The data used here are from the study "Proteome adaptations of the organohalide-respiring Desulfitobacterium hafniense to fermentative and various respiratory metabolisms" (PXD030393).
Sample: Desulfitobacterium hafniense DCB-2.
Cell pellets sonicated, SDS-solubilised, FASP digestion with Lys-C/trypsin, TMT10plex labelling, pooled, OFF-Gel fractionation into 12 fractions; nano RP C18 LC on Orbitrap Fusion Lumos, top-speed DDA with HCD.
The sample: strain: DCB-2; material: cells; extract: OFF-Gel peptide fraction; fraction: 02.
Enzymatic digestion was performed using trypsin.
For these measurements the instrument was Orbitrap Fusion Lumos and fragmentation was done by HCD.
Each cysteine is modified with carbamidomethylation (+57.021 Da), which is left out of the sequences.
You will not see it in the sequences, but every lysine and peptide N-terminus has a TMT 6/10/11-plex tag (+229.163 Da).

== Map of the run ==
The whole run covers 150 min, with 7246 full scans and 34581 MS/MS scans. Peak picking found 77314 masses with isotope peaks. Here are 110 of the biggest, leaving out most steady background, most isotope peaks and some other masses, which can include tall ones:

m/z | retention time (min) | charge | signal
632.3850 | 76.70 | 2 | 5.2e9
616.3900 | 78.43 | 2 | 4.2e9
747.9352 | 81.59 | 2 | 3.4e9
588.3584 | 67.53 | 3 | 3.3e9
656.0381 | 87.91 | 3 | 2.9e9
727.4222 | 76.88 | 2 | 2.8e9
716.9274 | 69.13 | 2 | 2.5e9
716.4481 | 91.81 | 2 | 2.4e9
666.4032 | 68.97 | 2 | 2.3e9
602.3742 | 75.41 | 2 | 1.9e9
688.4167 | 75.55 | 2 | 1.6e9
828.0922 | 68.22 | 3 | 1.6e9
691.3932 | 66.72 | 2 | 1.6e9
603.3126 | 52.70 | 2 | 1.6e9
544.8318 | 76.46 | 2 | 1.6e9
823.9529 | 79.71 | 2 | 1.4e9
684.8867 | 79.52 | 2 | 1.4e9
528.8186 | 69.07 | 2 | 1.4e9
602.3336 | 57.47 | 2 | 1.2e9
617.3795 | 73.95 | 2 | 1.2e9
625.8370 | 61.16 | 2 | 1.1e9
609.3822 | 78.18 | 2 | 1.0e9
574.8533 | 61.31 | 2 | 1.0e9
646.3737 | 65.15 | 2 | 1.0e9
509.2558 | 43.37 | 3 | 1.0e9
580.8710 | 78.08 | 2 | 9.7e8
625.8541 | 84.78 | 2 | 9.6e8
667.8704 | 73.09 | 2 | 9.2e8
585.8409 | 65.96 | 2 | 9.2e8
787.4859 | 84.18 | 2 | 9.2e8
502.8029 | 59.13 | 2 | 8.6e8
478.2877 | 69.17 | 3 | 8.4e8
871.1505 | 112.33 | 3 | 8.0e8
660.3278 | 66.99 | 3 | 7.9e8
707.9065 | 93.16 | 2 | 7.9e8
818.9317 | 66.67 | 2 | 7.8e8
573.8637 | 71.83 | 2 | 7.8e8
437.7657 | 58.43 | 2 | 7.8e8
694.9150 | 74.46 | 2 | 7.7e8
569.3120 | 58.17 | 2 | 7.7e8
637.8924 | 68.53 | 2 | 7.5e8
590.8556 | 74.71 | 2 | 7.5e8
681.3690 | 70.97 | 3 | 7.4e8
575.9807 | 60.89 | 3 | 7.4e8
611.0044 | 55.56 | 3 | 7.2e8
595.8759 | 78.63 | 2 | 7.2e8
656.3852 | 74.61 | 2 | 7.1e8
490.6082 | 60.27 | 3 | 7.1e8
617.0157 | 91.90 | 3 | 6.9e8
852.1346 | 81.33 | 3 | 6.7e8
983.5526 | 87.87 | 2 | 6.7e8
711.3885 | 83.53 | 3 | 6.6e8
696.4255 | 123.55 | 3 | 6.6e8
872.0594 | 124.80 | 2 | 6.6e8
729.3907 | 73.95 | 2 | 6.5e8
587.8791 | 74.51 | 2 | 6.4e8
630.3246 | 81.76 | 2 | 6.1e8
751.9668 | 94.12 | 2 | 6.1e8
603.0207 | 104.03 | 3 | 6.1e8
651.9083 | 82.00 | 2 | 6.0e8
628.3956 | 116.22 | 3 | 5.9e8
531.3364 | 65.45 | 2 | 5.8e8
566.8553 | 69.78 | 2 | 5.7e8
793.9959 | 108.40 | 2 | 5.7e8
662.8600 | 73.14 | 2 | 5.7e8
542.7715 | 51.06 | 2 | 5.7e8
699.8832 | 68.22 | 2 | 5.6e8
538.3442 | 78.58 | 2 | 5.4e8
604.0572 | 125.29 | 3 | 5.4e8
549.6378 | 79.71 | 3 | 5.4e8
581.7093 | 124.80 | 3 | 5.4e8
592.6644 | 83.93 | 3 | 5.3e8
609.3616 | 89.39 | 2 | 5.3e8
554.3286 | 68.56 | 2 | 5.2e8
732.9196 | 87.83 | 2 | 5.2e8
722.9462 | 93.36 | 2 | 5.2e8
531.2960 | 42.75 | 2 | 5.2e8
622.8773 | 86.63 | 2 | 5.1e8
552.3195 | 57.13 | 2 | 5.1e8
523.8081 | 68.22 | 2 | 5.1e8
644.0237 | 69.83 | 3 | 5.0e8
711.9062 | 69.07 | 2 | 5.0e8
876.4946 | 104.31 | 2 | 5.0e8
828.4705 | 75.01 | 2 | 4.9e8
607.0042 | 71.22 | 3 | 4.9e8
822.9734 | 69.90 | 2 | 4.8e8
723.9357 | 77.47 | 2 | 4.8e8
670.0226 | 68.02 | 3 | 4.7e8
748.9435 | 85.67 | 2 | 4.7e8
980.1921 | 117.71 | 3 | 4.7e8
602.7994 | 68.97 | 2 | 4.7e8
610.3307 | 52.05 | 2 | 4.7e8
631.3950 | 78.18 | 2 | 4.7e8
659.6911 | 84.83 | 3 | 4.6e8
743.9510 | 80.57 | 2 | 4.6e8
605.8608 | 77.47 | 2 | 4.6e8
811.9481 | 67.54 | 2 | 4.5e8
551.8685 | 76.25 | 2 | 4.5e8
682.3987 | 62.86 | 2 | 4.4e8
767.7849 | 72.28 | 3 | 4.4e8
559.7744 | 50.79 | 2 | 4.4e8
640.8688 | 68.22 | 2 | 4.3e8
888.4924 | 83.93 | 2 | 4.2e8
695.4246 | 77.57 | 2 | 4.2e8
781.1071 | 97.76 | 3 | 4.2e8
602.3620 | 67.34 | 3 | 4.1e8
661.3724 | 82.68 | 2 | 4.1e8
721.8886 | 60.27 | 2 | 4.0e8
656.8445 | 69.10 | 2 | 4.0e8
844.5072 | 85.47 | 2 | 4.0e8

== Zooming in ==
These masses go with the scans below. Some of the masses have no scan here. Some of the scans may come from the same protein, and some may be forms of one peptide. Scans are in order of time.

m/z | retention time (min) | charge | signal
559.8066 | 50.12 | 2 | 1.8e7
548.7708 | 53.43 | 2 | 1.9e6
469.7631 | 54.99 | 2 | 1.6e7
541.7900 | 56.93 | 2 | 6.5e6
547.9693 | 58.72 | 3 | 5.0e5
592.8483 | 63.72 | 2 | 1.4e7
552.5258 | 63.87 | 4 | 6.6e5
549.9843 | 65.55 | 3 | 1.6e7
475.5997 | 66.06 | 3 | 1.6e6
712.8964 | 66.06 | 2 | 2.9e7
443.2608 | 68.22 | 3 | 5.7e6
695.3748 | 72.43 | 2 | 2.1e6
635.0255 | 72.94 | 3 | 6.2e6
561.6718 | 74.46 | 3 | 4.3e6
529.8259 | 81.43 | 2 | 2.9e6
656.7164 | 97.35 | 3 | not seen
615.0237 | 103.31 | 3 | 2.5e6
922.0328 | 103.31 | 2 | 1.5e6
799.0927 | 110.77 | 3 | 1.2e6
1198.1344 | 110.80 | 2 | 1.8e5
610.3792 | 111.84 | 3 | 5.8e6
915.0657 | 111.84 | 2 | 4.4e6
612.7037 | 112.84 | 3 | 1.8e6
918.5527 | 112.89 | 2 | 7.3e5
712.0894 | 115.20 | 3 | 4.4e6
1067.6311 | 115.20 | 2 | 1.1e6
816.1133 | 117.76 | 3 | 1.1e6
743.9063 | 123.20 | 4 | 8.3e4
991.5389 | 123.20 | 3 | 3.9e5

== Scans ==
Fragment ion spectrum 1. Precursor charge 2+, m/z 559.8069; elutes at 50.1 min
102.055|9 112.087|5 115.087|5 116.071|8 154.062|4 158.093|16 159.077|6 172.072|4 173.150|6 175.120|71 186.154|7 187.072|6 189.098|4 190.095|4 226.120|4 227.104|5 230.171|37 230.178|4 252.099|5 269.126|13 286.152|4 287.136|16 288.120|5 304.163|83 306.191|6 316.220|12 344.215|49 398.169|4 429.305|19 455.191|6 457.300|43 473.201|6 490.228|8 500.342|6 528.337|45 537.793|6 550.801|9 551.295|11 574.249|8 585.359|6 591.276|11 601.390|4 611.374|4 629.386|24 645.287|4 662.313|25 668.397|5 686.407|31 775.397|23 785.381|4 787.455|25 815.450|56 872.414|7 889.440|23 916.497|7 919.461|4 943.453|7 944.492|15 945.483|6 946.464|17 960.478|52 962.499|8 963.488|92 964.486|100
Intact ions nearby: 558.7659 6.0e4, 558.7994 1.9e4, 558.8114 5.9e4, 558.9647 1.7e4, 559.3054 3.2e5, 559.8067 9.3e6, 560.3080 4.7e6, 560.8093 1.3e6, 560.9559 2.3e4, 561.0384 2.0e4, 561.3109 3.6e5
Likeliest peptide: NLATGEER
Match confidence: almost certain
Assigned peaks: {"102.055": "E immonium", "112.087": "R-NH3 immonium", "158.093": "y1-NH3", "159.077": "internal TG", "175.120": "y1", "187.072": "internal GE", "230.171": "cleaved tag", "286.152": "y2-H2O", "287.136": "y2-NH3", "288.120": "internal TGE", "304.163": "y2", "316.220": "a1", "344.215": "b1", "429.305": "a2", "457.300": "b2", "473.201": "y4-NH3", "490.228": "y4", "500.342": "a3", "528.337": "b3", "550.801": "precursor-H2O 2+", "551.295": "precursor-NH3 2+", "574.249": "y5-NH3", "591.276": "y5", "601.390": "a4", "611.374": "b4-H2O", "629.386": "b4", "645.287": "y6-NH3", "662.313": "y6", "668.397": "b5-H2O", "686.407": "b5", "775.397": "y7", "787.455": "a6", "815.450": "b6", "916.497": "a7", "944.492": "b7"}

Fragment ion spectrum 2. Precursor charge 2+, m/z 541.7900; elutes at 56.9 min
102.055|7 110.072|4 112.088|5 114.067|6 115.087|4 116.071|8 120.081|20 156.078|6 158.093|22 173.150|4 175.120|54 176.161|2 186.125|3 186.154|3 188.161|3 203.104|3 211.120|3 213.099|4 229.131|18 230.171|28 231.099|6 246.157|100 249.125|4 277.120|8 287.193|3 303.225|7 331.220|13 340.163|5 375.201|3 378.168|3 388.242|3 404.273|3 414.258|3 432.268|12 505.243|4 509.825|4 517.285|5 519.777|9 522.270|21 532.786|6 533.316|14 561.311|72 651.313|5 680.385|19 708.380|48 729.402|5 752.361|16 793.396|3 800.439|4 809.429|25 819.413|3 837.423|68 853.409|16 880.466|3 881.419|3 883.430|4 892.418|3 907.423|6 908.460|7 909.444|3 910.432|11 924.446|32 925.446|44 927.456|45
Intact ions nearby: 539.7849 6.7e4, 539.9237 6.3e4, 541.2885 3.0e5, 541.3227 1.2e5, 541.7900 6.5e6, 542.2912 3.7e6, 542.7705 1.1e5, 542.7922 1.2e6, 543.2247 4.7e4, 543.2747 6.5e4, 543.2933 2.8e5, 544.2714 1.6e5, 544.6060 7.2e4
Likeliest peptide: TTEFEAR
Match confidence: almost certain
Assigned peaks: {"102.055": "E immonium", "112.088": "R-NH3 immonium", "120.081": "F immonium", "158.093": "y1-NH3", "175.120": "y1", "203.104": "internal TE-CO", "229.131": "y2-NH3", "230.171": "cleaved tag", "231.099": "internal TE", "246.157": "y2", "249.125": "internal EF-CO", "277.120": "internal EF", "303.225": "a1", "331.220": "b1", "375.201": "y3", "378.168": "internal TEF", "404.273": "a2", "414.258": "b2-H2O", "432.268": "b2", "505.243": "y4-NH3", "522.270": "y4", "532.786": "precursor-H2O 2+", "533.316": "a3", "561.311": "b3", "651.313": "y5", "680.385": "a4", "708.380": "b4", "752.361": "y6", "809.429": "a5", "819.413": "b5-H2O", "837.423": "b5", "880.466": "a6", "908.460": "b6"}

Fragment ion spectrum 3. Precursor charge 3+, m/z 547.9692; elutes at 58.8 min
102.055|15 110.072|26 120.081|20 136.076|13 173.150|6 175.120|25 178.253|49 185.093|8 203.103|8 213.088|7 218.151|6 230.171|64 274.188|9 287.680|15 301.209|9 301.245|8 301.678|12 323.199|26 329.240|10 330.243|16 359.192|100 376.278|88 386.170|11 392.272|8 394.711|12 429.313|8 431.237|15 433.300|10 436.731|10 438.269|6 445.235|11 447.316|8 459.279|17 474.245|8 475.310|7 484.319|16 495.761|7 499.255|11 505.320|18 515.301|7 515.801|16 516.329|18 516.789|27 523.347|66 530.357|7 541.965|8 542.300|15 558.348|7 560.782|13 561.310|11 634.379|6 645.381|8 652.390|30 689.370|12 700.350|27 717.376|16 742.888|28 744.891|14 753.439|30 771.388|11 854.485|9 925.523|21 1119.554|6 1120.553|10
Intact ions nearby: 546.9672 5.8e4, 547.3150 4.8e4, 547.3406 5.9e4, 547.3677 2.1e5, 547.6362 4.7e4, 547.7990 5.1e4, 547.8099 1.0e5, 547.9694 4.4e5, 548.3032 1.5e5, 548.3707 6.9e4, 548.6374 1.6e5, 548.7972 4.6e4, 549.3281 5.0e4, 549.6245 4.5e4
Likeliest peptide: RSEDATTEFK
Match confidence: almost certain
Assigned peaks: {"102.055": "E immonium", "120.081": "F immonium", "185.093": "internal TT-H2O", "203.103": "internal TT", "230.171": "cleaved tag", "301.678": "b3 2+", "359.192": "b4 2+", "376.278": "y1", "394.711": "b5 2+", "445.235": "b6 2+", "495.761": "b7 2+", "523.347": "y2", "541.965": "precursor-H2O 3+", "542.300": "precursor-H2O 3+ isotope", "634.379": "y3-H2O", "652.390": "y3", "700.350": "b4-NH3", "717.376": "b4", "753.439": "y4", "771.388": "b5-NH3", "854.485": "y5", "925.523": "y6", "1119.554": "b8"}

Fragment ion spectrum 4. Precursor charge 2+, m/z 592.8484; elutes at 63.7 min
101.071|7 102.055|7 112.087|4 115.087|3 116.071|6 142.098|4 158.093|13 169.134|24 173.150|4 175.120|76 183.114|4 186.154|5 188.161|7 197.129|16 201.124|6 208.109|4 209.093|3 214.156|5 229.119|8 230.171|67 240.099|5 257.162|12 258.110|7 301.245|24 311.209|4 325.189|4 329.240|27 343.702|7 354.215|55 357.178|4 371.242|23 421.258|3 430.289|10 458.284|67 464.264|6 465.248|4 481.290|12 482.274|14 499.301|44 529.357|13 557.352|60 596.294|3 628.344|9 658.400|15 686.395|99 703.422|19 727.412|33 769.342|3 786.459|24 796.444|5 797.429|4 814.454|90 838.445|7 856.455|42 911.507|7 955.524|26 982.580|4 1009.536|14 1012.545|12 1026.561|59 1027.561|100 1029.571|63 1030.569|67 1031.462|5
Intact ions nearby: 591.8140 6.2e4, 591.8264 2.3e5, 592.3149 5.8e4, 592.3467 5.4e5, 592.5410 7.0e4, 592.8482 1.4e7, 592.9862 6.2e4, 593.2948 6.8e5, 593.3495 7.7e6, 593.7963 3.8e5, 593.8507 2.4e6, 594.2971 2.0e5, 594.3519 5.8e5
Likeliest peptide: VEVEQPVR
Match confidence: almost certain
Assigned peaks: {"101.071": "Q immonium", "102.055": "E immonium", "112.087": "R-NH3 immonium", "158.093": "y1-NH3", "169.134": "internal PV-CO", "175.120": "y1", "197.129": "internal PV", "201.124": "internal EV-CO", "229.119": "internal EV", "230.171": "cleaved tag", "240.099": "internal EQ-H2O", "257.162": "y2-NH3", "258.110": "internal EQ", "301.245": "a1", "325.189": "internal QPV", "329.240": "b1", "354.215": "y3-NH3", "357.178": "internal VEQ", "371.242": "y3", "430.289": "a2", "458.284": "b2", "481.290": "y4-H2O", "482.274": "y4-NH3", "499.301": "y4", "529.357": "a3", "557.352": "b3", "628.344": "y5", "658.400": "a4", "686.395": "b4", "727.412": "y6", "786.459": "a5", "796.444": "b5-H2O", "797.429": "b5-NH3", "814.454": "b5", "838.445": "y7-H2O", "856.455": "y7", "911.507": "b6"}

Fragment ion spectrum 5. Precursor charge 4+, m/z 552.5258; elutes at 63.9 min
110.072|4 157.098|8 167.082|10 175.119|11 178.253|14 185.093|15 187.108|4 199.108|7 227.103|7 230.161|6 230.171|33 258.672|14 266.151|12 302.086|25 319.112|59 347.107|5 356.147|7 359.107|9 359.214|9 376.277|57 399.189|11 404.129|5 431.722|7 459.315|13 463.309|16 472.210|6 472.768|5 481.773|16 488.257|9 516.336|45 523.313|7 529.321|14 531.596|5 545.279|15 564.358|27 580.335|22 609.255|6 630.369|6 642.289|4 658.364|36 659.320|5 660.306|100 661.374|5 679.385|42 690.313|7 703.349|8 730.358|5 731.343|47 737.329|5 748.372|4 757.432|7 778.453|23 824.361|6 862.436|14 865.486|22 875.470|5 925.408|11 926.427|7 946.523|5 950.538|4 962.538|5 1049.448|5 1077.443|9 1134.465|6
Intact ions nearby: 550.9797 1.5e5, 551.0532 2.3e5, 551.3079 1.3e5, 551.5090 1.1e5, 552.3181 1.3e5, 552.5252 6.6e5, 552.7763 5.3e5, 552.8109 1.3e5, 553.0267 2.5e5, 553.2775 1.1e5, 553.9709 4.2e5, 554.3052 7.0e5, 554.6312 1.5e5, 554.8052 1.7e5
Likeliest peptide: GLEEVAPEEVTSHQHCR
Match confidence: highly likely
Assigned peaks: {"110.072": "H immonium", "175.119": "y1", "230.171": "cleaved tag", "472.210": "y3", "529.321": "b3", "630.369": "a4", "658.364": "b4", "690.313": "y11 2+", "737.329": "y5", "757.432": "b5", "824.361": "y6", "925.408": "y7"}

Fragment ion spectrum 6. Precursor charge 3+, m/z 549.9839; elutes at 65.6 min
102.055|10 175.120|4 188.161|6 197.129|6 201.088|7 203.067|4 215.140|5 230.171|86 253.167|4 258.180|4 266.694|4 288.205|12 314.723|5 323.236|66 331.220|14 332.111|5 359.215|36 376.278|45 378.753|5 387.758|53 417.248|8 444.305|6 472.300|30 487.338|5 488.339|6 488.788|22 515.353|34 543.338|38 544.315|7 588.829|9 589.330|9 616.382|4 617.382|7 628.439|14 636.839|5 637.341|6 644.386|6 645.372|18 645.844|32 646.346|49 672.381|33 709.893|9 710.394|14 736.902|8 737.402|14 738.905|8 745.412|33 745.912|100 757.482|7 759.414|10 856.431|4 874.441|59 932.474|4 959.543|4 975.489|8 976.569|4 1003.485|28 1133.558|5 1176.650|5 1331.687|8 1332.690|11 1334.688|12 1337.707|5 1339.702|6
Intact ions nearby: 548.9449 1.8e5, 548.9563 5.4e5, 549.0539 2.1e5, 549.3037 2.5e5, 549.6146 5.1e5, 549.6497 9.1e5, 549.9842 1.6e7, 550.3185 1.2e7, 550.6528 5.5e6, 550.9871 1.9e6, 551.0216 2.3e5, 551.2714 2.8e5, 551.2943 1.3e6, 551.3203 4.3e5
Likeliest peptide: ELAESDEIRK
Match confidence: almost certain
Assigned peaks: {"102.055": "E immonium", "201.088": "internal AE", "203.067": "internal SD", "230.171": "cleaved tag", "258.180": "y2-NH3 2+", "266.694": "y2 2+", "314.723": "y3-NH3 2+", "323.236": "y3 2+", "331.220": "a1", "332.111": "internal ESD", "359.215": "b1", "376.278": "y1", "378.753": "y4-H2O 2+", "387.758": "y4 2+", "444.305": "a2", "472.300": "b2", "488.788": "y6 2+", "515.353": "y2-NH3", "543.338": "b3", "544.315": "precursor-NH3 3+", "588.829": "y8 2+", "589.330": "y8 2+ isotope", "628.439": "y3-NH3", "636.839": "b9 2+", "637.341": "b9 2+ isotope", "644.386": "a4", "645.372": "y9 2+", "672.381": "b4", "757.482": "y4-NH3", "759.414": "b5", "856.431": "b6-H2O", "874.441": "b6", "959.543": "y6-NH3", "975.489": "a7", "976.569": "y6", "1003.485": "b7", "1176.650": "y8"}

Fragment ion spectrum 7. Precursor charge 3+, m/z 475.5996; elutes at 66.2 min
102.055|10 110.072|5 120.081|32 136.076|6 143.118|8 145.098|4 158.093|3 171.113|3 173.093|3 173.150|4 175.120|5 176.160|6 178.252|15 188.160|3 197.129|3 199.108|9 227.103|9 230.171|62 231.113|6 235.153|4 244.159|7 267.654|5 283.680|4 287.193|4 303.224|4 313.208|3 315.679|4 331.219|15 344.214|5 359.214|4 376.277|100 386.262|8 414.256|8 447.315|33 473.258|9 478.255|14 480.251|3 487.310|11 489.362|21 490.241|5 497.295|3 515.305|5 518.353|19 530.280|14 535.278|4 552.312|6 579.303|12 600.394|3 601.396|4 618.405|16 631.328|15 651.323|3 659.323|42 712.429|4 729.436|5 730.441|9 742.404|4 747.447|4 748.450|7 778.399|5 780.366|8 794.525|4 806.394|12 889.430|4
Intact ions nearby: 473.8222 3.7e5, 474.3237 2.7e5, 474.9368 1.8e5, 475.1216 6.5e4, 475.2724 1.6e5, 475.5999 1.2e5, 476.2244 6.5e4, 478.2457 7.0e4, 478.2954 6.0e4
Likeliest peptide: NEGEFTAAK
Match confidence: almost certain
Assigned peaks: {"102.055": "E immonium", "120.081": "F immonium", "145.098": "internal TA-CO", "173.093": "internal TA", "230.171": "cleaved tag", "344.214": "b1", "376.277": "y1", "447.315": "y2", "473.258": "b2", "518.353": "y3", "530.280": "b3", "601.396": "y4-H2O", "631.328": "a4", "659.323": "b4", "778.399": "a5", "806.394": "b5", "889.430": "b6-H2O"}

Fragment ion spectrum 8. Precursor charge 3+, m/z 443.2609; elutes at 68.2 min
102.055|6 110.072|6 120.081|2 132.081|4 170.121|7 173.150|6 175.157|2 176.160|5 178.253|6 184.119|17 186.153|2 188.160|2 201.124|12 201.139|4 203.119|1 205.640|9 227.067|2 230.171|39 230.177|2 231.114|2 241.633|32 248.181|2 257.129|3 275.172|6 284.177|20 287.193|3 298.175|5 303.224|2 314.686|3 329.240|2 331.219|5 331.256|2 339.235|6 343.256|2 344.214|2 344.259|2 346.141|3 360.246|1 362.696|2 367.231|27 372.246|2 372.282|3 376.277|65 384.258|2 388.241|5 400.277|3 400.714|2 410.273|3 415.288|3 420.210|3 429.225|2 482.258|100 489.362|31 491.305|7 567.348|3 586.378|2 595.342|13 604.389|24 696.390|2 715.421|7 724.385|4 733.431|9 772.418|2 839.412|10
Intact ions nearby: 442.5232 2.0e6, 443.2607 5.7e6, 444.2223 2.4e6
Likeliest peptide: HDLEDLK
Match confidence: almost certain
Assigned peaks: {"102.055": "E immonium", "110.072": "H immonium", "184.119": "b1 2+", "230.171": "cleaved tag", "241.633": "b2 2+", "298.175": "b3 2+", "339.235": "a1", "362.696": "b4 2+", "367.231": "b1", "376.277": "y1", "420.210": "b5 2+", "482.258": "b2", "489.362": "y2", "567.348": "a3", "586.378": "y3-H2O", "595.342": "b3", "604.389": "y3", "696.390": "a4", "715.421": "y4-H2O", "724.385": "b4", "733.431": "y4", "839.412": "b5"}

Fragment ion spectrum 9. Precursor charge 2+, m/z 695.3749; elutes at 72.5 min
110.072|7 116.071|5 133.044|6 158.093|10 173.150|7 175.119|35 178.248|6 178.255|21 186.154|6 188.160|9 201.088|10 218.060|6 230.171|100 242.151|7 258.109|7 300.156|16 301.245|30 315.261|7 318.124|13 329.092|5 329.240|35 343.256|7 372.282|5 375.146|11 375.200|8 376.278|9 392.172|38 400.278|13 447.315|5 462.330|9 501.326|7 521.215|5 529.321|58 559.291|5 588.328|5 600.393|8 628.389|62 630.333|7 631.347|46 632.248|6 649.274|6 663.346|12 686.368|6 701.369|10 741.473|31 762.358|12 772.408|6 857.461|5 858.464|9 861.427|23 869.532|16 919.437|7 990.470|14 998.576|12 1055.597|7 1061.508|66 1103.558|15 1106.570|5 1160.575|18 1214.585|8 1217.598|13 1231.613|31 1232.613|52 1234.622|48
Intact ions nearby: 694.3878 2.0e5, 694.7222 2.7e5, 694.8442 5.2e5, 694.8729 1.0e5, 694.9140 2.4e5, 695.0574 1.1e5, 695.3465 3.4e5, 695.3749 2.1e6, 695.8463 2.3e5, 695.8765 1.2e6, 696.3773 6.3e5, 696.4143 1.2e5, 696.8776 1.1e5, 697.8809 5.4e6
Likeliest peptide: VAEVIQEGCR
Match confidence: almost certain
Assigned peaks: {"133.044": "C(cam) immonium", "158.093": "y1-NH3", "175.119": "y1", "201.088": "internal AE", "218.060": "internal GC", "230.171": "cleaved tag", "242.151": "internal IQ", "258.109": "internal QE", "300.156": "internal AEV", "301.245": "a1", "318.124": "y2-NH3", "329.240": "b1", "372.282": "a2", "375.146": "y3-NH3", "392.172": "y3", "400.278": "b2", "501.326": "a3", "521.215": "y4", "529.321": "b3", "600.393": "a4", "628.389": "b4", "632.248": "y5-NH3", "649.274": "y5", "686.368": "precursor-H2O 2+", "741.473": "b5", "762.358": "y6", "861.427": "y7", "869.532": "b6", "990.470": "y8", "998.576": "b7", "1055.597": "b8", "1061.508": "y9"}

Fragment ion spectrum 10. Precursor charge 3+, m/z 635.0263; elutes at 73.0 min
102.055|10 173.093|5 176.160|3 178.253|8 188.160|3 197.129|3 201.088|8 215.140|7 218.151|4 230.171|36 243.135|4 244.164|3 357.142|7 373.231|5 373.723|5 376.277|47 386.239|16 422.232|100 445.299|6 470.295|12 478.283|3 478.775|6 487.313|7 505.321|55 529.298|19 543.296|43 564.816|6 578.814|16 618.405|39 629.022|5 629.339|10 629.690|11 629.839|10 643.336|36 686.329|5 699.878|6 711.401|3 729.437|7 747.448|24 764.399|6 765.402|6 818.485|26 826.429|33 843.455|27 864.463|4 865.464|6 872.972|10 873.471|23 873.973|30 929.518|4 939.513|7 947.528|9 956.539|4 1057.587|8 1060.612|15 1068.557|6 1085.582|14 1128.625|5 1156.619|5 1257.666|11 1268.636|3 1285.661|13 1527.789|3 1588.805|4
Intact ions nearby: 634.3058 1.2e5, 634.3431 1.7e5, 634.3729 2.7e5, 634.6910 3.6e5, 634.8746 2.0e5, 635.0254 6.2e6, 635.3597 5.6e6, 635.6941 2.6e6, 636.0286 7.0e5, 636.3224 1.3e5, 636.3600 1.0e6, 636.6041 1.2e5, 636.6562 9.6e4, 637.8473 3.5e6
Likeliest peptide: TRPSGDIEAELEK
Match confidence: almost certain
Assigned peaks: {"102.055": "E immonium", "173.093": "internal EA-CO", "201.088": "internal EA", "215.140": "internal IE-CO", "230.171": "cleaved tag", "243.135": "internal IE", "244.164": "b2 2+", "357.142": "internal PSGD", "376.277": "y1", "422.232": "b6 2+", "470.295": "b2-NH3", "478.775": "b7 2+", "487.313": "y2-H2O", "505.321": "y2", "543.296": "b8 2+", "578.814": "b9 2+", "618.405": "y3", "629.022": "precursor-H2O 3+", "643.336": "b10 2+", "699.878": "b11 2+", "711.401": "b5-NH3", "729.437": "y4-H2O", "747.448": "y4", "764.399": "b12 2+", "818.485": "y5", "826.429": "b6-NH3", "843.455": "b6", "929.518": "y6-H2O", "939.513": "b7-NH3", "947.528": "y6", "956.539": "b7", "1057.587": "a8", "1060.612": "y7", "1068.557": "b8-NH3", "1085.582": "b8", "1128.625": "a9", "1156.619": "b9", "1257.666": "a10", "1268.636": "b10-NH3", "1285.661": "b10", "1527.789": "b12"}

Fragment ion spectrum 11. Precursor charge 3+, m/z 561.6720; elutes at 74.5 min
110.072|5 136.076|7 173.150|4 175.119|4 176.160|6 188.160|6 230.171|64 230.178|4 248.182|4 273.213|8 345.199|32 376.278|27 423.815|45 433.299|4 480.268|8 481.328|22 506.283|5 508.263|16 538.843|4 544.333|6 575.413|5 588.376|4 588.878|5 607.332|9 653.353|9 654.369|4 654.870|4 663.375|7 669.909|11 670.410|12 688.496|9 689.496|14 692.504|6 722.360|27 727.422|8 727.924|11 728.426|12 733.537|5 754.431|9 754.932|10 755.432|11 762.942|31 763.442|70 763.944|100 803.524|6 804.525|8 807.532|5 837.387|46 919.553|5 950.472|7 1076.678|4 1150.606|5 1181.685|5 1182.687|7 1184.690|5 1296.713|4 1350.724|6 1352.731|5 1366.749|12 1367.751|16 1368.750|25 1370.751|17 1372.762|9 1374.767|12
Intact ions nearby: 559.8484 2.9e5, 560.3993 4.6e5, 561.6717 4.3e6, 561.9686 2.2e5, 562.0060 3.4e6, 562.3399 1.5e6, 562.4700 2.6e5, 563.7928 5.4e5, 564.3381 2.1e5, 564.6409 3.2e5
Likeliest peptide: DYVDDIKK
Match confidence: almost certain
Assigned peaks: {"136.076": "Y immonium", "230.171": "cleaved tag", "345.199": "b1", "376.278": "y1", "423.815": "y3 2+", "480.268": "a2", "481.328": "y4 2+", "508.263": "b2", "538.843": "y5 2+", "588.376": "y6 2+", "588.878": "y6 2+ isotope", "607.332": "b3", "654.369": "b7 2+", "654.870": "b7 2+ isotope", "669.909": "y7 2+", "670.410": "y7 2+ isotope", "722.360": "b4", "733.537": "y2", "837.387": "b5", "950.472": "b6", "1076.678": "y5"}

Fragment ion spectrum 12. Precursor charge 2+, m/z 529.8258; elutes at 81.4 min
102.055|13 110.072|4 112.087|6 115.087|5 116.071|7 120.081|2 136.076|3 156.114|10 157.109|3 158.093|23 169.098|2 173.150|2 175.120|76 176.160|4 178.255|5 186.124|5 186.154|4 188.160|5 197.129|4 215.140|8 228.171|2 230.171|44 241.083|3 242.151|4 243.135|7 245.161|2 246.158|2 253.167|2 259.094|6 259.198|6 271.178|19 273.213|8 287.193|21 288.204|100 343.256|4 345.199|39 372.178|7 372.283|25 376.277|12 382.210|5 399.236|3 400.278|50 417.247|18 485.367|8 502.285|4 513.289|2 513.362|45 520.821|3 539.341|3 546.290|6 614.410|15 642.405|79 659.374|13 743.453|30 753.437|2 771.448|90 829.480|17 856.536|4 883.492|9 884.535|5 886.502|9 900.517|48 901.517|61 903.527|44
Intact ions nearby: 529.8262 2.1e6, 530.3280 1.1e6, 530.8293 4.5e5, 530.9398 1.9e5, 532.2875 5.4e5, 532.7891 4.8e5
Likeliest peptide: GIIEELR
Match confidence: almost certain
Assigned peaks: {"102.055": "E immonium", "112.087": "R-NH3 immonium", "157.109": "y1-H2O", "158.093": "y1-NH3", "175.120": "y1", "215.140": "internal IE-CO", "230.171": "cleaved tag", "241.083": "internal EE-H2O", "243.135": "internal IE", "259.094": "internal EE", "259.198": "a1", "271.178": "y2-NH3", "287.193": "b1", "288.204": "y2", "372.178": "internal IEE", "372.283": "a2", "399.236": "y3-H2O", "400.278": "b2", "417.247": "y3", "485.367": "a3", "513.362": "b3", "520.821": "precursor-H2O 2+", "546.290": "y4", "614.410": "a4", "642.405": "b4", "659.374": "y5", "743.453": "a5", "753.437": "b5-H2O", "771.448": "b5", "856.536": "a6", "884.535": "b6"}

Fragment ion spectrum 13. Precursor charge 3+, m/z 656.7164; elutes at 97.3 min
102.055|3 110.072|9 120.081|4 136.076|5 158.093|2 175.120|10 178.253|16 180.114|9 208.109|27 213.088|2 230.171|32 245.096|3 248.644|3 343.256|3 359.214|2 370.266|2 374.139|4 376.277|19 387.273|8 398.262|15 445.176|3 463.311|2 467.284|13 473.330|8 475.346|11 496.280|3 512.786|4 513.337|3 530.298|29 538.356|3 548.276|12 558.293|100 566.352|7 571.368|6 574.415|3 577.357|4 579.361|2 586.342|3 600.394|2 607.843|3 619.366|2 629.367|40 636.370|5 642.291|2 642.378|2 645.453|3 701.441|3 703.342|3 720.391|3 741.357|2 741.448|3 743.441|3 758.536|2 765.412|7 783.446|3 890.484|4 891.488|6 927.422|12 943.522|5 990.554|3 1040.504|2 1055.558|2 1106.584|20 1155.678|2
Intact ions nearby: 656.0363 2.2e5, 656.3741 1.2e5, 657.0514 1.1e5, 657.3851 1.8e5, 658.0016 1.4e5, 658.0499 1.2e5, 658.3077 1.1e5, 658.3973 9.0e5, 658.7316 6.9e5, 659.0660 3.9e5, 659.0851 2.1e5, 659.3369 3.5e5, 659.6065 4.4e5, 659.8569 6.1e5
Likeliest peptide: LLDPDM(+15.99)ALLVEHK
Match confidence: highly likely
Assigned peaks: {"102.055": "E immonium", "110.072": "H immonium", "230.171": "cleaved tag", "343.256": "b1", "376.277": "y1", "513.337": "y2", "571.368": "b3", "642.378": "y3", "741.448": "y4", "783.446": "b5"}

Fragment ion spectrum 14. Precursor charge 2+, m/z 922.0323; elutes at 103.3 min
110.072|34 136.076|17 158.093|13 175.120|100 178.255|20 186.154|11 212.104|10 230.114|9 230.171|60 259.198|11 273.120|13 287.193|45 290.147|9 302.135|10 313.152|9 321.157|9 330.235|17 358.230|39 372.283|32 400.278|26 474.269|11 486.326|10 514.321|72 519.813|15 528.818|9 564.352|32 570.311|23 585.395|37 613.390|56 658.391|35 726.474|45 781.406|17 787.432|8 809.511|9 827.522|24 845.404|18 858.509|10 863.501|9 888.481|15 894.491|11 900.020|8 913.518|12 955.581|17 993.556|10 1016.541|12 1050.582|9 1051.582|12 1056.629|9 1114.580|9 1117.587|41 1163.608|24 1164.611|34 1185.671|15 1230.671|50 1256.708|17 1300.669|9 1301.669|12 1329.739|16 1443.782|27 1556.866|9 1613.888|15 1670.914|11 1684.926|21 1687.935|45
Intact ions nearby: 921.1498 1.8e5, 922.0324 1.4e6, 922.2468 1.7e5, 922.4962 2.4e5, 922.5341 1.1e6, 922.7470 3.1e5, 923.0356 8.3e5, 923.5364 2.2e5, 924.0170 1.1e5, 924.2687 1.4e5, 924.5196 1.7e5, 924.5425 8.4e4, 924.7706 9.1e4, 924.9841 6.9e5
Likeliest peptide: GINVLTQTEALAIDR
Match confidence: almost certain
Assigned peaks: {"158.093": "y1-NH3", "175.120": "y1", "212.104": "internal TQ-H2O", "230.114": "internal TQ", "230.171": "cleaved tag", "259.198": "a1", "273.120": "y2-NH3", "287.193": "b1", "290.147": "y2", "302.135": "internal TEA", "372.283": "a2", "400.278": "b2", "474.269": "y4", "486.326": "a3", "514.321": "b3", "585.395": "a4", "613.390": "b4", "658.391": "y6", "726.474": "b5", "787.432": "y7", "809.511": "b6-H2O", "827.522": "b6", "888.481": "y8", "913.518": "precursor-NH3 2+", "955.581": "b7", "1016.541": "y9", "1056.629": "b8", "1117.587": "y10", "1185.671": "b9", "1230.671": "y11", "1256.708": "b10", "1329.739": "y12", "1443.782": "y13", "1556.866": "y14"}
Probable co-eluting peptide: QPDM(+15.99)QLVGIAYHGNEALDLIYR, 3+, precursor 921.15. Ions: y4 564.352, b3 570.311, b5 845.404, y7 863.501, b8 1114.580, y10 1163.608, y11 1300.669

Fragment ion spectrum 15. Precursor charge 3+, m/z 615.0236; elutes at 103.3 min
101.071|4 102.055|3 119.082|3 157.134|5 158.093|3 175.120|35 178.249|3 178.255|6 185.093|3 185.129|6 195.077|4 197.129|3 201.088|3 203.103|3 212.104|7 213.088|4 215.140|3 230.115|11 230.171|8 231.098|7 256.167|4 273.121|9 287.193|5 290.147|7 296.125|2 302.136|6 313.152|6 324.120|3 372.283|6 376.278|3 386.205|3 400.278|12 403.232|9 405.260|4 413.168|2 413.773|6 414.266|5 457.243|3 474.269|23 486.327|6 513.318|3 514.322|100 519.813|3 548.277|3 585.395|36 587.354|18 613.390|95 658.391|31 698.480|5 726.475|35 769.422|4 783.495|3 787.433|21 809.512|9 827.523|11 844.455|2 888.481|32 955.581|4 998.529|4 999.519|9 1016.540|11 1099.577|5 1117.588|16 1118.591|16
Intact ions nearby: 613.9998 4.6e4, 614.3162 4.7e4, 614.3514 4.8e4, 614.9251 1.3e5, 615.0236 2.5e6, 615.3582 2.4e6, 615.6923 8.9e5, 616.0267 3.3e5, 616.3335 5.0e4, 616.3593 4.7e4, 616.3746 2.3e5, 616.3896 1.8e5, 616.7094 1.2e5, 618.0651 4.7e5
Same neutral mass as scan 14, at another charge and at about the same time. Recurring here: that scan's y1, y2, y4, y6, y7, y8, y9 and y10.
Likeliest peptide: GINVLTQTEALAIDR
Match confidence: almost certain
Assigned peaks: {"101.071": "Q immonium", "102.055": "E immonium", "157.134": "internal AL-CO", "158.093": "y1-NH3", "175.120": "y1", "185.129": "internal AL", "197.129": "internal LT-H2O", "201.088": "internal EA", "203.103": "internal TE-CO", "212.104": "internal TQ-H2O", "213.088": "internal TE-H2O", "215.140": "internal LT", "230.115": "internal TQ", "230.171": "cleaved tag", "231.098": "internal TE", "256.167": "internal ALA", "273.121": "y2-NH3", "287.193": "b1", "290.147": "y2", "302.136": "internal TEA", "372.283": "a2", "386.205": "y3-NH3", "400.278": "b2", "403.232": "y3", "457.243": "y4-NH3", "474.269": "y4", "486.327": "a3", "514.322": "b3", "585.395": "a4", "587.354": "y5", "613.390": "b4", "658.391": "y6", "698.480": "a5", "726.475": "b5", "769.422": "y7-H2O", "787.433": "y7", "809.512": "b6-H2O", "827.523": "b6", "888.481": "y8", "955.581": "b7", "998.529": "y9-H2O", "999.519": "y9-NH3", "1016.540": "y9", "1099.577": "y10-H2O", "1117.588": "y10", "1118.591": "y10 isotope"}

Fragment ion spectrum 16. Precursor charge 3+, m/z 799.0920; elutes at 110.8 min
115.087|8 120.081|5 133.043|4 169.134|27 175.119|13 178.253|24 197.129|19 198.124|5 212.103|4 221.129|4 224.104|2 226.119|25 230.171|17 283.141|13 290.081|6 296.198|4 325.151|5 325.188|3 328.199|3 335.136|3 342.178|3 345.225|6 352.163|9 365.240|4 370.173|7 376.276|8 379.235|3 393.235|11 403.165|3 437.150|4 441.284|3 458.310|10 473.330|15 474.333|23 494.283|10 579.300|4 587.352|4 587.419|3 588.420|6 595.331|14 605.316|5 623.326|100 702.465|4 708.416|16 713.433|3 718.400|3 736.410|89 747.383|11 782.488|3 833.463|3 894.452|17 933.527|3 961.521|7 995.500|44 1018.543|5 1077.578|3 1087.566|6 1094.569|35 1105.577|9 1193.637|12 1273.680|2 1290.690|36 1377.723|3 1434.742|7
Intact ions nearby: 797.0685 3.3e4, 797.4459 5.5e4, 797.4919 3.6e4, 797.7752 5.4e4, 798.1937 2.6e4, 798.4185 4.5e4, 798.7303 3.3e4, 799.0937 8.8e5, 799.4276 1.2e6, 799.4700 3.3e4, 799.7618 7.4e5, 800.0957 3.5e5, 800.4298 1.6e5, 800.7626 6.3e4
Likeliest peptide: YTEIPQGSPVVTFCELGIR
Match confidence: almost certain
Assigned peaks: {"120.081": "F immonium", "133.043": "C(cam) immonium", "169.134": "internal PV-CO", "175.119": "y1", "197.129": "internal PV", "198.124": "internal PQ-CO", "226.119": "internal PQ", "230.171": "cleaved tag", "283.141": "internal PQG", "290.081": "internal CE", "296.198": "internal PVV", "328.199": "y3-NH3", "345.225": "y3", "365.240": "a1", "370.173": "internal PQGS", "393.235": "b1", "403.165": "internal CEL", "437.150": "internal FCE", "441.284": "y4-NH3", "458.310": "y4", "494.283": "b2", "587.352": "y5", "595.331": "a3", "605.316": "b3-H2O", "623.326": "b3", "708.416": "a4", "718.400": "b4-H2O", "736.410": "b4", "747.383": "y6", "833.463": "b5", "894.452": "y7", "933.527": "a6", "961.521": "b6", "995.500": "y8", "1018.543": "b7", "1077.578": "a8", "1087.566": "b8-H2O", "1094.569": "y9", "1105.577": "b8", "1193.637": "y10", "1290.690": "y11", "1377.723": "y12", "1434.742": "y13"}

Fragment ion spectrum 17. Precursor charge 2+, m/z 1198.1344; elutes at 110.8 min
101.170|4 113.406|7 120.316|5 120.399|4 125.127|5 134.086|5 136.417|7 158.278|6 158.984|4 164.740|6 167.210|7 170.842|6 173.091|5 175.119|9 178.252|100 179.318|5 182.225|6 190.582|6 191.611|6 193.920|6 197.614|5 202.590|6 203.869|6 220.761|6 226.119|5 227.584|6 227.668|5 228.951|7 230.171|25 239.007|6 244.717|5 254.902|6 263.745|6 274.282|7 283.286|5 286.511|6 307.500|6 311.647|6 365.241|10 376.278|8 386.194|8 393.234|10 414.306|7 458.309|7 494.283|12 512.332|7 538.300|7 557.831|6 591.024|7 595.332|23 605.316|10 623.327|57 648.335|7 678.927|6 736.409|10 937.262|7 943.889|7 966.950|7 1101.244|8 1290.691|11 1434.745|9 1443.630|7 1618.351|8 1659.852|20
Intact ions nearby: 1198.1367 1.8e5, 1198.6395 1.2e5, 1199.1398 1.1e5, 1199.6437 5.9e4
The same neutral mass as scan 16, in a different charge state and at about the same time. Shared peaks include scan 16's b1, b2, b3, b4, y1, y4, y11 and y13.
Likeliest peptide: YTEIPQGSPVVTFCELGIR
Match confidence: highly likely
Assigned peaks: {"175.119": "y1", "230.171": "cleaved tag", "365.241": "a1", "393.234": "b1", "458.309": "y4", "494.283": "b2", "595.332": "a3", "605.316": "b3-H2O", "623.327": "b3", "736.409": "b4", "1290.691": "y11", "1434.745": "y13", "1659.852": "y15"}

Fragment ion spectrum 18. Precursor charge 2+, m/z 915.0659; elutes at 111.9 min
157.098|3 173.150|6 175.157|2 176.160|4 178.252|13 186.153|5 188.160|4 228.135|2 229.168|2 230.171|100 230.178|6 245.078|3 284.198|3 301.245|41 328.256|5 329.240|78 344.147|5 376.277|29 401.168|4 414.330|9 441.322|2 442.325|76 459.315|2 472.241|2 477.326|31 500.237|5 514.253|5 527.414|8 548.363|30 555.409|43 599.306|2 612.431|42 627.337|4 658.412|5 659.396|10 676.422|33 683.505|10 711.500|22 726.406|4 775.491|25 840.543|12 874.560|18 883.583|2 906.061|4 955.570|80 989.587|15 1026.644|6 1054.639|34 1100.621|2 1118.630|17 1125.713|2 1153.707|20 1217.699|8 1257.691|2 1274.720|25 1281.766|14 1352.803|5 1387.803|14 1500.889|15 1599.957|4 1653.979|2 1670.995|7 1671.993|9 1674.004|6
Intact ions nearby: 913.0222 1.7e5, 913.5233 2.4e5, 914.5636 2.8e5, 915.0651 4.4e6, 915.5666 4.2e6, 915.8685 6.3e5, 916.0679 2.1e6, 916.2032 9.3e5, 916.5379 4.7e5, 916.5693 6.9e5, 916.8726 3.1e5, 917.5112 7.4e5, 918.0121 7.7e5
Likeliest peptide: VLLGVEDVVQATK
Match confidence: almost certain
Assigned peaks: {"157.098": "internal GV", "228.135": "internal VQ", "230.171": "cleaved tag", "245.078": "internal ED", "284.198": "internal LLG", "301.245": "a1", "329.240": "b1", "344.147": "internal VED", "376.277": "y1", "401.168": "internal GVED", "414.330": "a2", "442.325": "b2", "459.315": "y2-H2O", "477.326": "y2", "527.414": "a3", "548.363": "y3", "555.409": "b3", "612.431": "b4", "658.412": "y4-H2O", "659.396": "y4-NH3", "676.422": "y4", "683.505": "a5", "711.500": "b5", "775.491": "y5", "840.543": "b6", "874.560": "y6", "906.061": "precursor-H2O 2+", "955.570": "b7", "989.587": "y7", "1026.644": "a8", "1054.639": "b8", "1100.621": "y8-H2O", "1118.630": "y8", "1125.713": "a9", "1153.707": "b9", "1217.699": "y9", "1257.691": "y10-NH3", "1274.720": "y10", "1281.766": "b10", "1352.803": "b11", "1387.803": "y11", "1500.889": "y12"}

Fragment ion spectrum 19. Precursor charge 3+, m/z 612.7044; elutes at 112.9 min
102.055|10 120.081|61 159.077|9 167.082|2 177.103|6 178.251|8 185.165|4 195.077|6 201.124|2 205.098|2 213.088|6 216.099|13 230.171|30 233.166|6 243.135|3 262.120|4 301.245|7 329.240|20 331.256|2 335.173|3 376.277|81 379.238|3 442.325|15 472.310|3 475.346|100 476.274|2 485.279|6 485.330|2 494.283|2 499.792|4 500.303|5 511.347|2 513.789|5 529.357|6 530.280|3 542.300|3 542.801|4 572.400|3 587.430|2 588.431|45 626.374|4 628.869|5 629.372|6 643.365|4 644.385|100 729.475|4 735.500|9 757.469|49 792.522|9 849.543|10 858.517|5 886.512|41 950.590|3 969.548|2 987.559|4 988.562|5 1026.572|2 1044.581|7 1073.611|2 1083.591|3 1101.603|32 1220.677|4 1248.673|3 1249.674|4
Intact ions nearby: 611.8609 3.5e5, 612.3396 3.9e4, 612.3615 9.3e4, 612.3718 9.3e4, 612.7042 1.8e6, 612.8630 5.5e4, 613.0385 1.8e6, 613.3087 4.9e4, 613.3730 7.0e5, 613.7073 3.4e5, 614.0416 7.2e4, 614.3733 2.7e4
Likeliest peptide: VISDLETGGFLVK
Match confidence: almost certain
Assigned peaks: {"102.055": "E immonium", "120.081": "F immonium", "159.077": "internal TG", "177.103": "internal GF-CO", "201.124": "internal IS", "205.098": "internal GF", "216.099": "internal TGG", "230.171": "cleaved tag", "243.135": "internal LE", "262.120": "internal GGF", "301.245": "a1", "329.240": "b1", "376.277": "y1", "442.325": "b2", "475.346": "y2", "511.347": "b3-H2O", "529.357": "b3", "588.431": "y3", "626.374": "b4-H2O", "644.385": "b4", "729.475": "a5", "735.500": "y4", "757.469": "b5", "792.522": "y5", "849.543": "y6", "858.517": "a6", "886.512": "b6", "950.590": "y7", "969.548": "b7-H2O", "987.559": "b7", "988.562": "b7 isotope", "1026.572": "b8-H2O", "1044.581": "b8", "1073.611": "a9", "1083.591": "b9-H2O", "1101.603": "b9", "1220.677": "a10", "1248.673": "b10", "1249.674": "b10 isotope"}

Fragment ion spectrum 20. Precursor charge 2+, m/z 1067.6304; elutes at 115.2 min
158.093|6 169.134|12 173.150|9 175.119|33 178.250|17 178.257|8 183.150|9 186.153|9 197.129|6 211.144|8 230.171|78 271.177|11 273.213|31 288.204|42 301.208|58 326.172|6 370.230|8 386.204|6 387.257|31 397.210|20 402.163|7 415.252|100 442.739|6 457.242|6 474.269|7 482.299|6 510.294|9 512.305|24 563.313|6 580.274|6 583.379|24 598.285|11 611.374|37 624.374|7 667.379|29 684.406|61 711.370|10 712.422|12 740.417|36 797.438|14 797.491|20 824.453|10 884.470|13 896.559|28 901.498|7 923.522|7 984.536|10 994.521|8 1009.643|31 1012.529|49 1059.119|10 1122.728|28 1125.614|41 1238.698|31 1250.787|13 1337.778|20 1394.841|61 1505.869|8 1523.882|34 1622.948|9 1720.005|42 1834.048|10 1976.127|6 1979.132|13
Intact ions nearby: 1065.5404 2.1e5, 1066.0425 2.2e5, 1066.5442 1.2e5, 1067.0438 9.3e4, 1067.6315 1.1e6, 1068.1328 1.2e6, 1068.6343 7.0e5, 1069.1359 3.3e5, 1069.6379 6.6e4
Likeliest peptide: ANPVEGSQIIVIPLGELR
Match confidence: almost certain
Assigned peaks: {"158.093": "y1-NH3", "169.134": "internal PV-CO", "175.119": "y1", "183.150": "internal IP-CO", "197.129": "internal PV", "211.144": "internal IP", "230.171": "cleaved tag", "271.177": "y2-NH3", "273.213": "a1", "288.204": "y2", "301.208": "b1", "326.172": "internal PVE", "386.204": "internal GSQI", "387.257": "a2", "397.210": "internal PLGE", "402.163": "internal EGSQ", "415.252": "b2", "457.242": "y4-NH3", "474.269": "y4", "510.294": "internal PLGEL", "512.305": "b3", "583.379": "a4", "598.285": "internal PVEGSQ", "611.374": "b4", "667.379": "y6-NH3", "684.406": "y6", "712.422": "a5", "740.417": "b5", "797.438": "b6", "797.491": "y7", "884.470": "b7", "896.559": "y8", "984.536": "a8", "994.521": "b8-H2O", "1009.643": "y9", "1012.529": "b8", "1059.119": "precursor-NH3 2+", "1122.728": "y10", "1125.614": "b9", "1238.698": "b10", "1250.787": "y11", "1337.778": "b11", "1394.841": "y13", "1505.869": "y14-H2O", "1523.882": "y14", "1622.948": "y15", "1720.005": "y16", "1834.048": "y17"}

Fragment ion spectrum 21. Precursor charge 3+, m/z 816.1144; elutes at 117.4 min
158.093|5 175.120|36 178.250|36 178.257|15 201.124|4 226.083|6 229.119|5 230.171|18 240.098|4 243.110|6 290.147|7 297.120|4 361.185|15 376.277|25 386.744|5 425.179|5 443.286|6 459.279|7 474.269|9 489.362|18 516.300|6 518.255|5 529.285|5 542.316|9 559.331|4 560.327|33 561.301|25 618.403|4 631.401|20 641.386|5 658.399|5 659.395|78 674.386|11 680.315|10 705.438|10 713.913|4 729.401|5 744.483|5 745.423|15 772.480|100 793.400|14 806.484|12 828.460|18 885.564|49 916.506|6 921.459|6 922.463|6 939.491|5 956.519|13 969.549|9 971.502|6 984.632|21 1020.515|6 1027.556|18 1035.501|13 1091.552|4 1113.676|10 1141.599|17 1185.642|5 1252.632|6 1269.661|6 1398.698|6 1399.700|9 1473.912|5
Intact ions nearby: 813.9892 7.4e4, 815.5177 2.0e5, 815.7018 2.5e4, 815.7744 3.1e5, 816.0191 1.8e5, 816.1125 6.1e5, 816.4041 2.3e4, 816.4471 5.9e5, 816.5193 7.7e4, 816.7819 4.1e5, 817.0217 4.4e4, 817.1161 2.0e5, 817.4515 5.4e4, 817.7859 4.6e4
Likeliest peptide: AGTTVLLVEQNAQM(+15.99)ALSIADR
Match confidence: almost certain
Assigned peaks: {"158.093": "y1-NH3", "175.120": "y1", "201.124": "internal TV", "229.119": "internal VE", "230.171": "cleaved tag", "243.110": "internal QN", "290.147": "y2", "361.185": "y3", "459.279": "b3", "474.269": "y4", "542.316": "b4-H2O", "560.327": "b4", "561.301": "y5", "631.401": "a5", "641.386": "b5-H2O", "659.395": "b5", "674.386": "y6", "744.483": "a6", "745.423": "y7", "772.480": "b6", "828.460": "y8-CH4SO", "885.564": "b7", "956.519": "y9-CH4SO", "984.632": "b8", "1020.515": "y9", "1027.556": "y10-CH4SO", "1091.552": "y10", "1113.676": "b9", "1141.599": "y11-CH4SO", "1269.661": "y12-CH4SO", "1398.698": "y13-CH4SO", "1399.700": "y13-CH4SO isotope"}

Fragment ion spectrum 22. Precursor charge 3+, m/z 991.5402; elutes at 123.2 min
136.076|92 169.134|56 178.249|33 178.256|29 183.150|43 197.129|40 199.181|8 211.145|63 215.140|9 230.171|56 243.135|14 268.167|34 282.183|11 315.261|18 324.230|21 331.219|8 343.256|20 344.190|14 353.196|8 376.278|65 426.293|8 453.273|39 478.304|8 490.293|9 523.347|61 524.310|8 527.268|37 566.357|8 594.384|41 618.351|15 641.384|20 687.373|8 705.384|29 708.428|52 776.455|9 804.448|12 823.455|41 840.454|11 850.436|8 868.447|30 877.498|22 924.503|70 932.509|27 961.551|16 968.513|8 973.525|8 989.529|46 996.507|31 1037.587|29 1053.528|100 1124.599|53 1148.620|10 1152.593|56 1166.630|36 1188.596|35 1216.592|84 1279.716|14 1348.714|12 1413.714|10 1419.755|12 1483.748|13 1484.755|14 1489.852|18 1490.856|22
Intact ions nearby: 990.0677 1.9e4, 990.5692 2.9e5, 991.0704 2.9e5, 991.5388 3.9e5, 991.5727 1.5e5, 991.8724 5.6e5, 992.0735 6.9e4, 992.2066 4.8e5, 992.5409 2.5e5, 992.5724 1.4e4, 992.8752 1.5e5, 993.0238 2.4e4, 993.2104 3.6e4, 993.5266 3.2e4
Likeliest peptide: IM(+15.99)QSYQGYPVAPLIEITDNAFK
Match confidence: almost certain
Assigned peaks: {"136.076": "Y immonium", "169.134": "internal PV-CO", "183.150": "internal PL-CO", "197.129": "internal PV", "211.145": "internal PL", "215.140": "internal IT", "230.171": "cleaved tag", "243.135": "internal IE", "268.167": "internal PVA", "282.183": "internal APL", "315.261": "a1", "324.230": "internal PLI", "343.256": "b1", "376.278": "y1", "426.293": "b2-CH4SO", "453.273": "internal PLIE", "478.304": "internal PVAPL", "490.293": "b2", "523.347": "y2", "566.357": "internal PLIEI", "594.384": "y3", "618.351": "b3", "641.384": "b4-CH4SO", "687.373": "b4-H2O", "705.384": "b4", "708.428": "y4", "804.448": "b5-CH4SO", "823.455": "y5", "840.454": "a5", "850.436": "b5-H2O", "868.447": "b5", "924.503": "y6", "932.509": "b6-CH4SO", "968.513": "a6", "989.529": "b7-CH4SO", "996.507": "b6", "1037.587": "y7", "1053.528": "b7", "1148.620": "y8-H2O", "1152.593": "b8-CH4SO", "1166.630": "y8", "1188.596": "a8", "1216.592": "b8", "1279.716": "y9", "1348.714": "b10-CH4SO", "1419.755": "b11-CH4SO", "1483.748": "b11", "1484.755": "b11 isotope", "1489.852": "y11", "1490.856": "y11 isotope"}

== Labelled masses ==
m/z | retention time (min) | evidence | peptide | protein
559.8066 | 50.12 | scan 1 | NLATGEER | FAD-dependent pyridine nucleotide-disulphide oxidoreductase (B8G0P9)
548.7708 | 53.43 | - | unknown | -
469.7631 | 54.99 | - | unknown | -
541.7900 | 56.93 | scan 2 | TTEFEAR | Diguanylate cyclase and metal dependent phosphohydrolase (B8FST4)
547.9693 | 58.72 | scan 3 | RSEDATTEFK | Putative transcriptional regulator (B8FXU7)
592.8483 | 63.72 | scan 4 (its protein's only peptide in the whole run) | VEVEQPVR | Beta-lactamase domain protein (B8G0H4) (rests on one peptide)
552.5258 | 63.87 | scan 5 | GLEEVAPEEVTSHQHCR | Methyl-accepting chemotaxis sensory transducer (B8FVN3)
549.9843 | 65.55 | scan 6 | ELAESDEIRK | ABC transporter related (B8G0I0)
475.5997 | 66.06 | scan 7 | NEGEFTAAK | Methyl-accepting chemotaxis sensory transducer (B8FVN3)
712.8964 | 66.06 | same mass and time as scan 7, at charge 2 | NEGEFTAAK | Methyl-accepting chemotaxis sensory transducer (B8FVN3)
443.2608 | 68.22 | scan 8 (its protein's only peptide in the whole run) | HDLEDLK | Transcriptional regulator, CdaR (B8FTE4) (rests on one peptide)
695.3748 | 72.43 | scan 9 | VAEVIQEGCR | Diguanylate cyclase and metal dependent phosphohydrolase (B8FST4)
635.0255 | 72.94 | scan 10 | TRPSGDIEAELEK | ABC transporter related (B8G0I0)
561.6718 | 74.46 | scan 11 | DYVDDIKK | Putative transcriptional regulator (B8FXU7)
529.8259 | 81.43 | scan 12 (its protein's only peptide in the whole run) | GIIEELR | DNA topoisomerase (B8G1K2) (rests on one peptide)
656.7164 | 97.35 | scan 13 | LLDPDM(+15.99)ALLVEHK | FAD-dependent pyridine nucleotide-disulphide oxidoreductase (B8G0P9)
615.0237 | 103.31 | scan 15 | GINVLTQTEALAIDR | FAD-dependent pyridine nucleotide-disulphide oxidoreductase (B8G0P9)
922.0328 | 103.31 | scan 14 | GINVLTQTEALAIDR | FAD-dependent pyridine nucleotide-disulphide oxidoreductase (B8G0P9)
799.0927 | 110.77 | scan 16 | YTEIPQGSPVVTFCELGIR | FAD-dependent pyridine nucleotide-disulphide oxidoreductase (B8G0P9)
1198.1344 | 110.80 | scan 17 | YTEIPQGSPVVTFCELGIR | FAD-dependent pyridine nucleotide-disulphide oxidoreductase (B8G0P9)
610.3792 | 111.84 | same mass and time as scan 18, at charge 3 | VLLGVEDVVQATK | Methyl-accepting chemotaxis sensory transducer (B8FVN3)
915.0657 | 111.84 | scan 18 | VLLGVEDVVQATK | Methyl-accepting chemotaxis sensory transducer (B8FVN3)
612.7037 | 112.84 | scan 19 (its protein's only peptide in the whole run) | VISDLETGGFLVK | Transcriptional regulator, MarR family (B8FW56) (rests on one peptide)
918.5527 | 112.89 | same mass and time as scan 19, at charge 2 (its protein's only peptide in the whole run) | VISDLETGGFLVK | Transcriptional regulator, MarR family (B8FW56) (rests on one peptide)
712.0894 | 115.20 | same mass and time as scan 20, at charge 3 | ANPVEGSQIIVIPLGELR | FAD-dependent pyridine nucleotide-disulphide oxidoreductase (B8G0P9)
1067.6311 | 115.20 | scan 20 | ANPVEGSQIIVIPLGELR | FAD-dependent pyridine nucleotide-disulphide oxidoreductase (B8G0P9)
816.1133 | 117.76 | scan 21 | AGTTVLLVEQNAQM(+15.99)ALSIADR | ABC transporter related (B8G0I0)
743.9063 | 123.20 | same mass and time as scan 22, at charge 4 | IM(+15.99)QSYQGYPVAPLIEITDNAFK | Putative transcriptional regulator (B8FXU7)
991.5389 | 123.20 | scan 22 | IM(+15.99)QSYQGYPVAPLIEITDNAFK | Putative transcriptional regulator (B8FXU7)

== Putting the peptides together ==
- Scans 1, 13, 14, 15, 16, 17 and 20: 5 peptides of FAD-dependent pyridine nucleotide-disulphide oxidoreductase (Dhaf_0250, B8G0P9). These scans cover residues 77-91, 100-107, 195-207, 491-508 and 511-529 of its 564 residues.
- Scans 2 and 9: 2 peptides of Diguanylate cyclase and metal dependent phosphohydrolase (Dhaf_2264, B8FST4). These scans cover residues 433-442 and 462-468 of its 719 residues.
- Scans 3, 11 and 22: 3 peptides of Putative transcriptional regulator (Dhaf_4703, B8FXU7). These scans cover residues 3-12, 14-21 and 333-354 of its 433 residues.
- Scans 5, 7 and 18: 3 peptides of Methyl-accepting chemotaxis sensory transducer (Dhaf_4430, B8FVN3). These scans cover residues 63-71, 395-407 and 547-563 of its 641 residues.
- Scans 6, 10 and 21: 3 peptides of ABC transporter related (Dhaf_4922, B8G0I0). These scans cover residues 103-115, 182-202 and 219-228 of its 233 residues.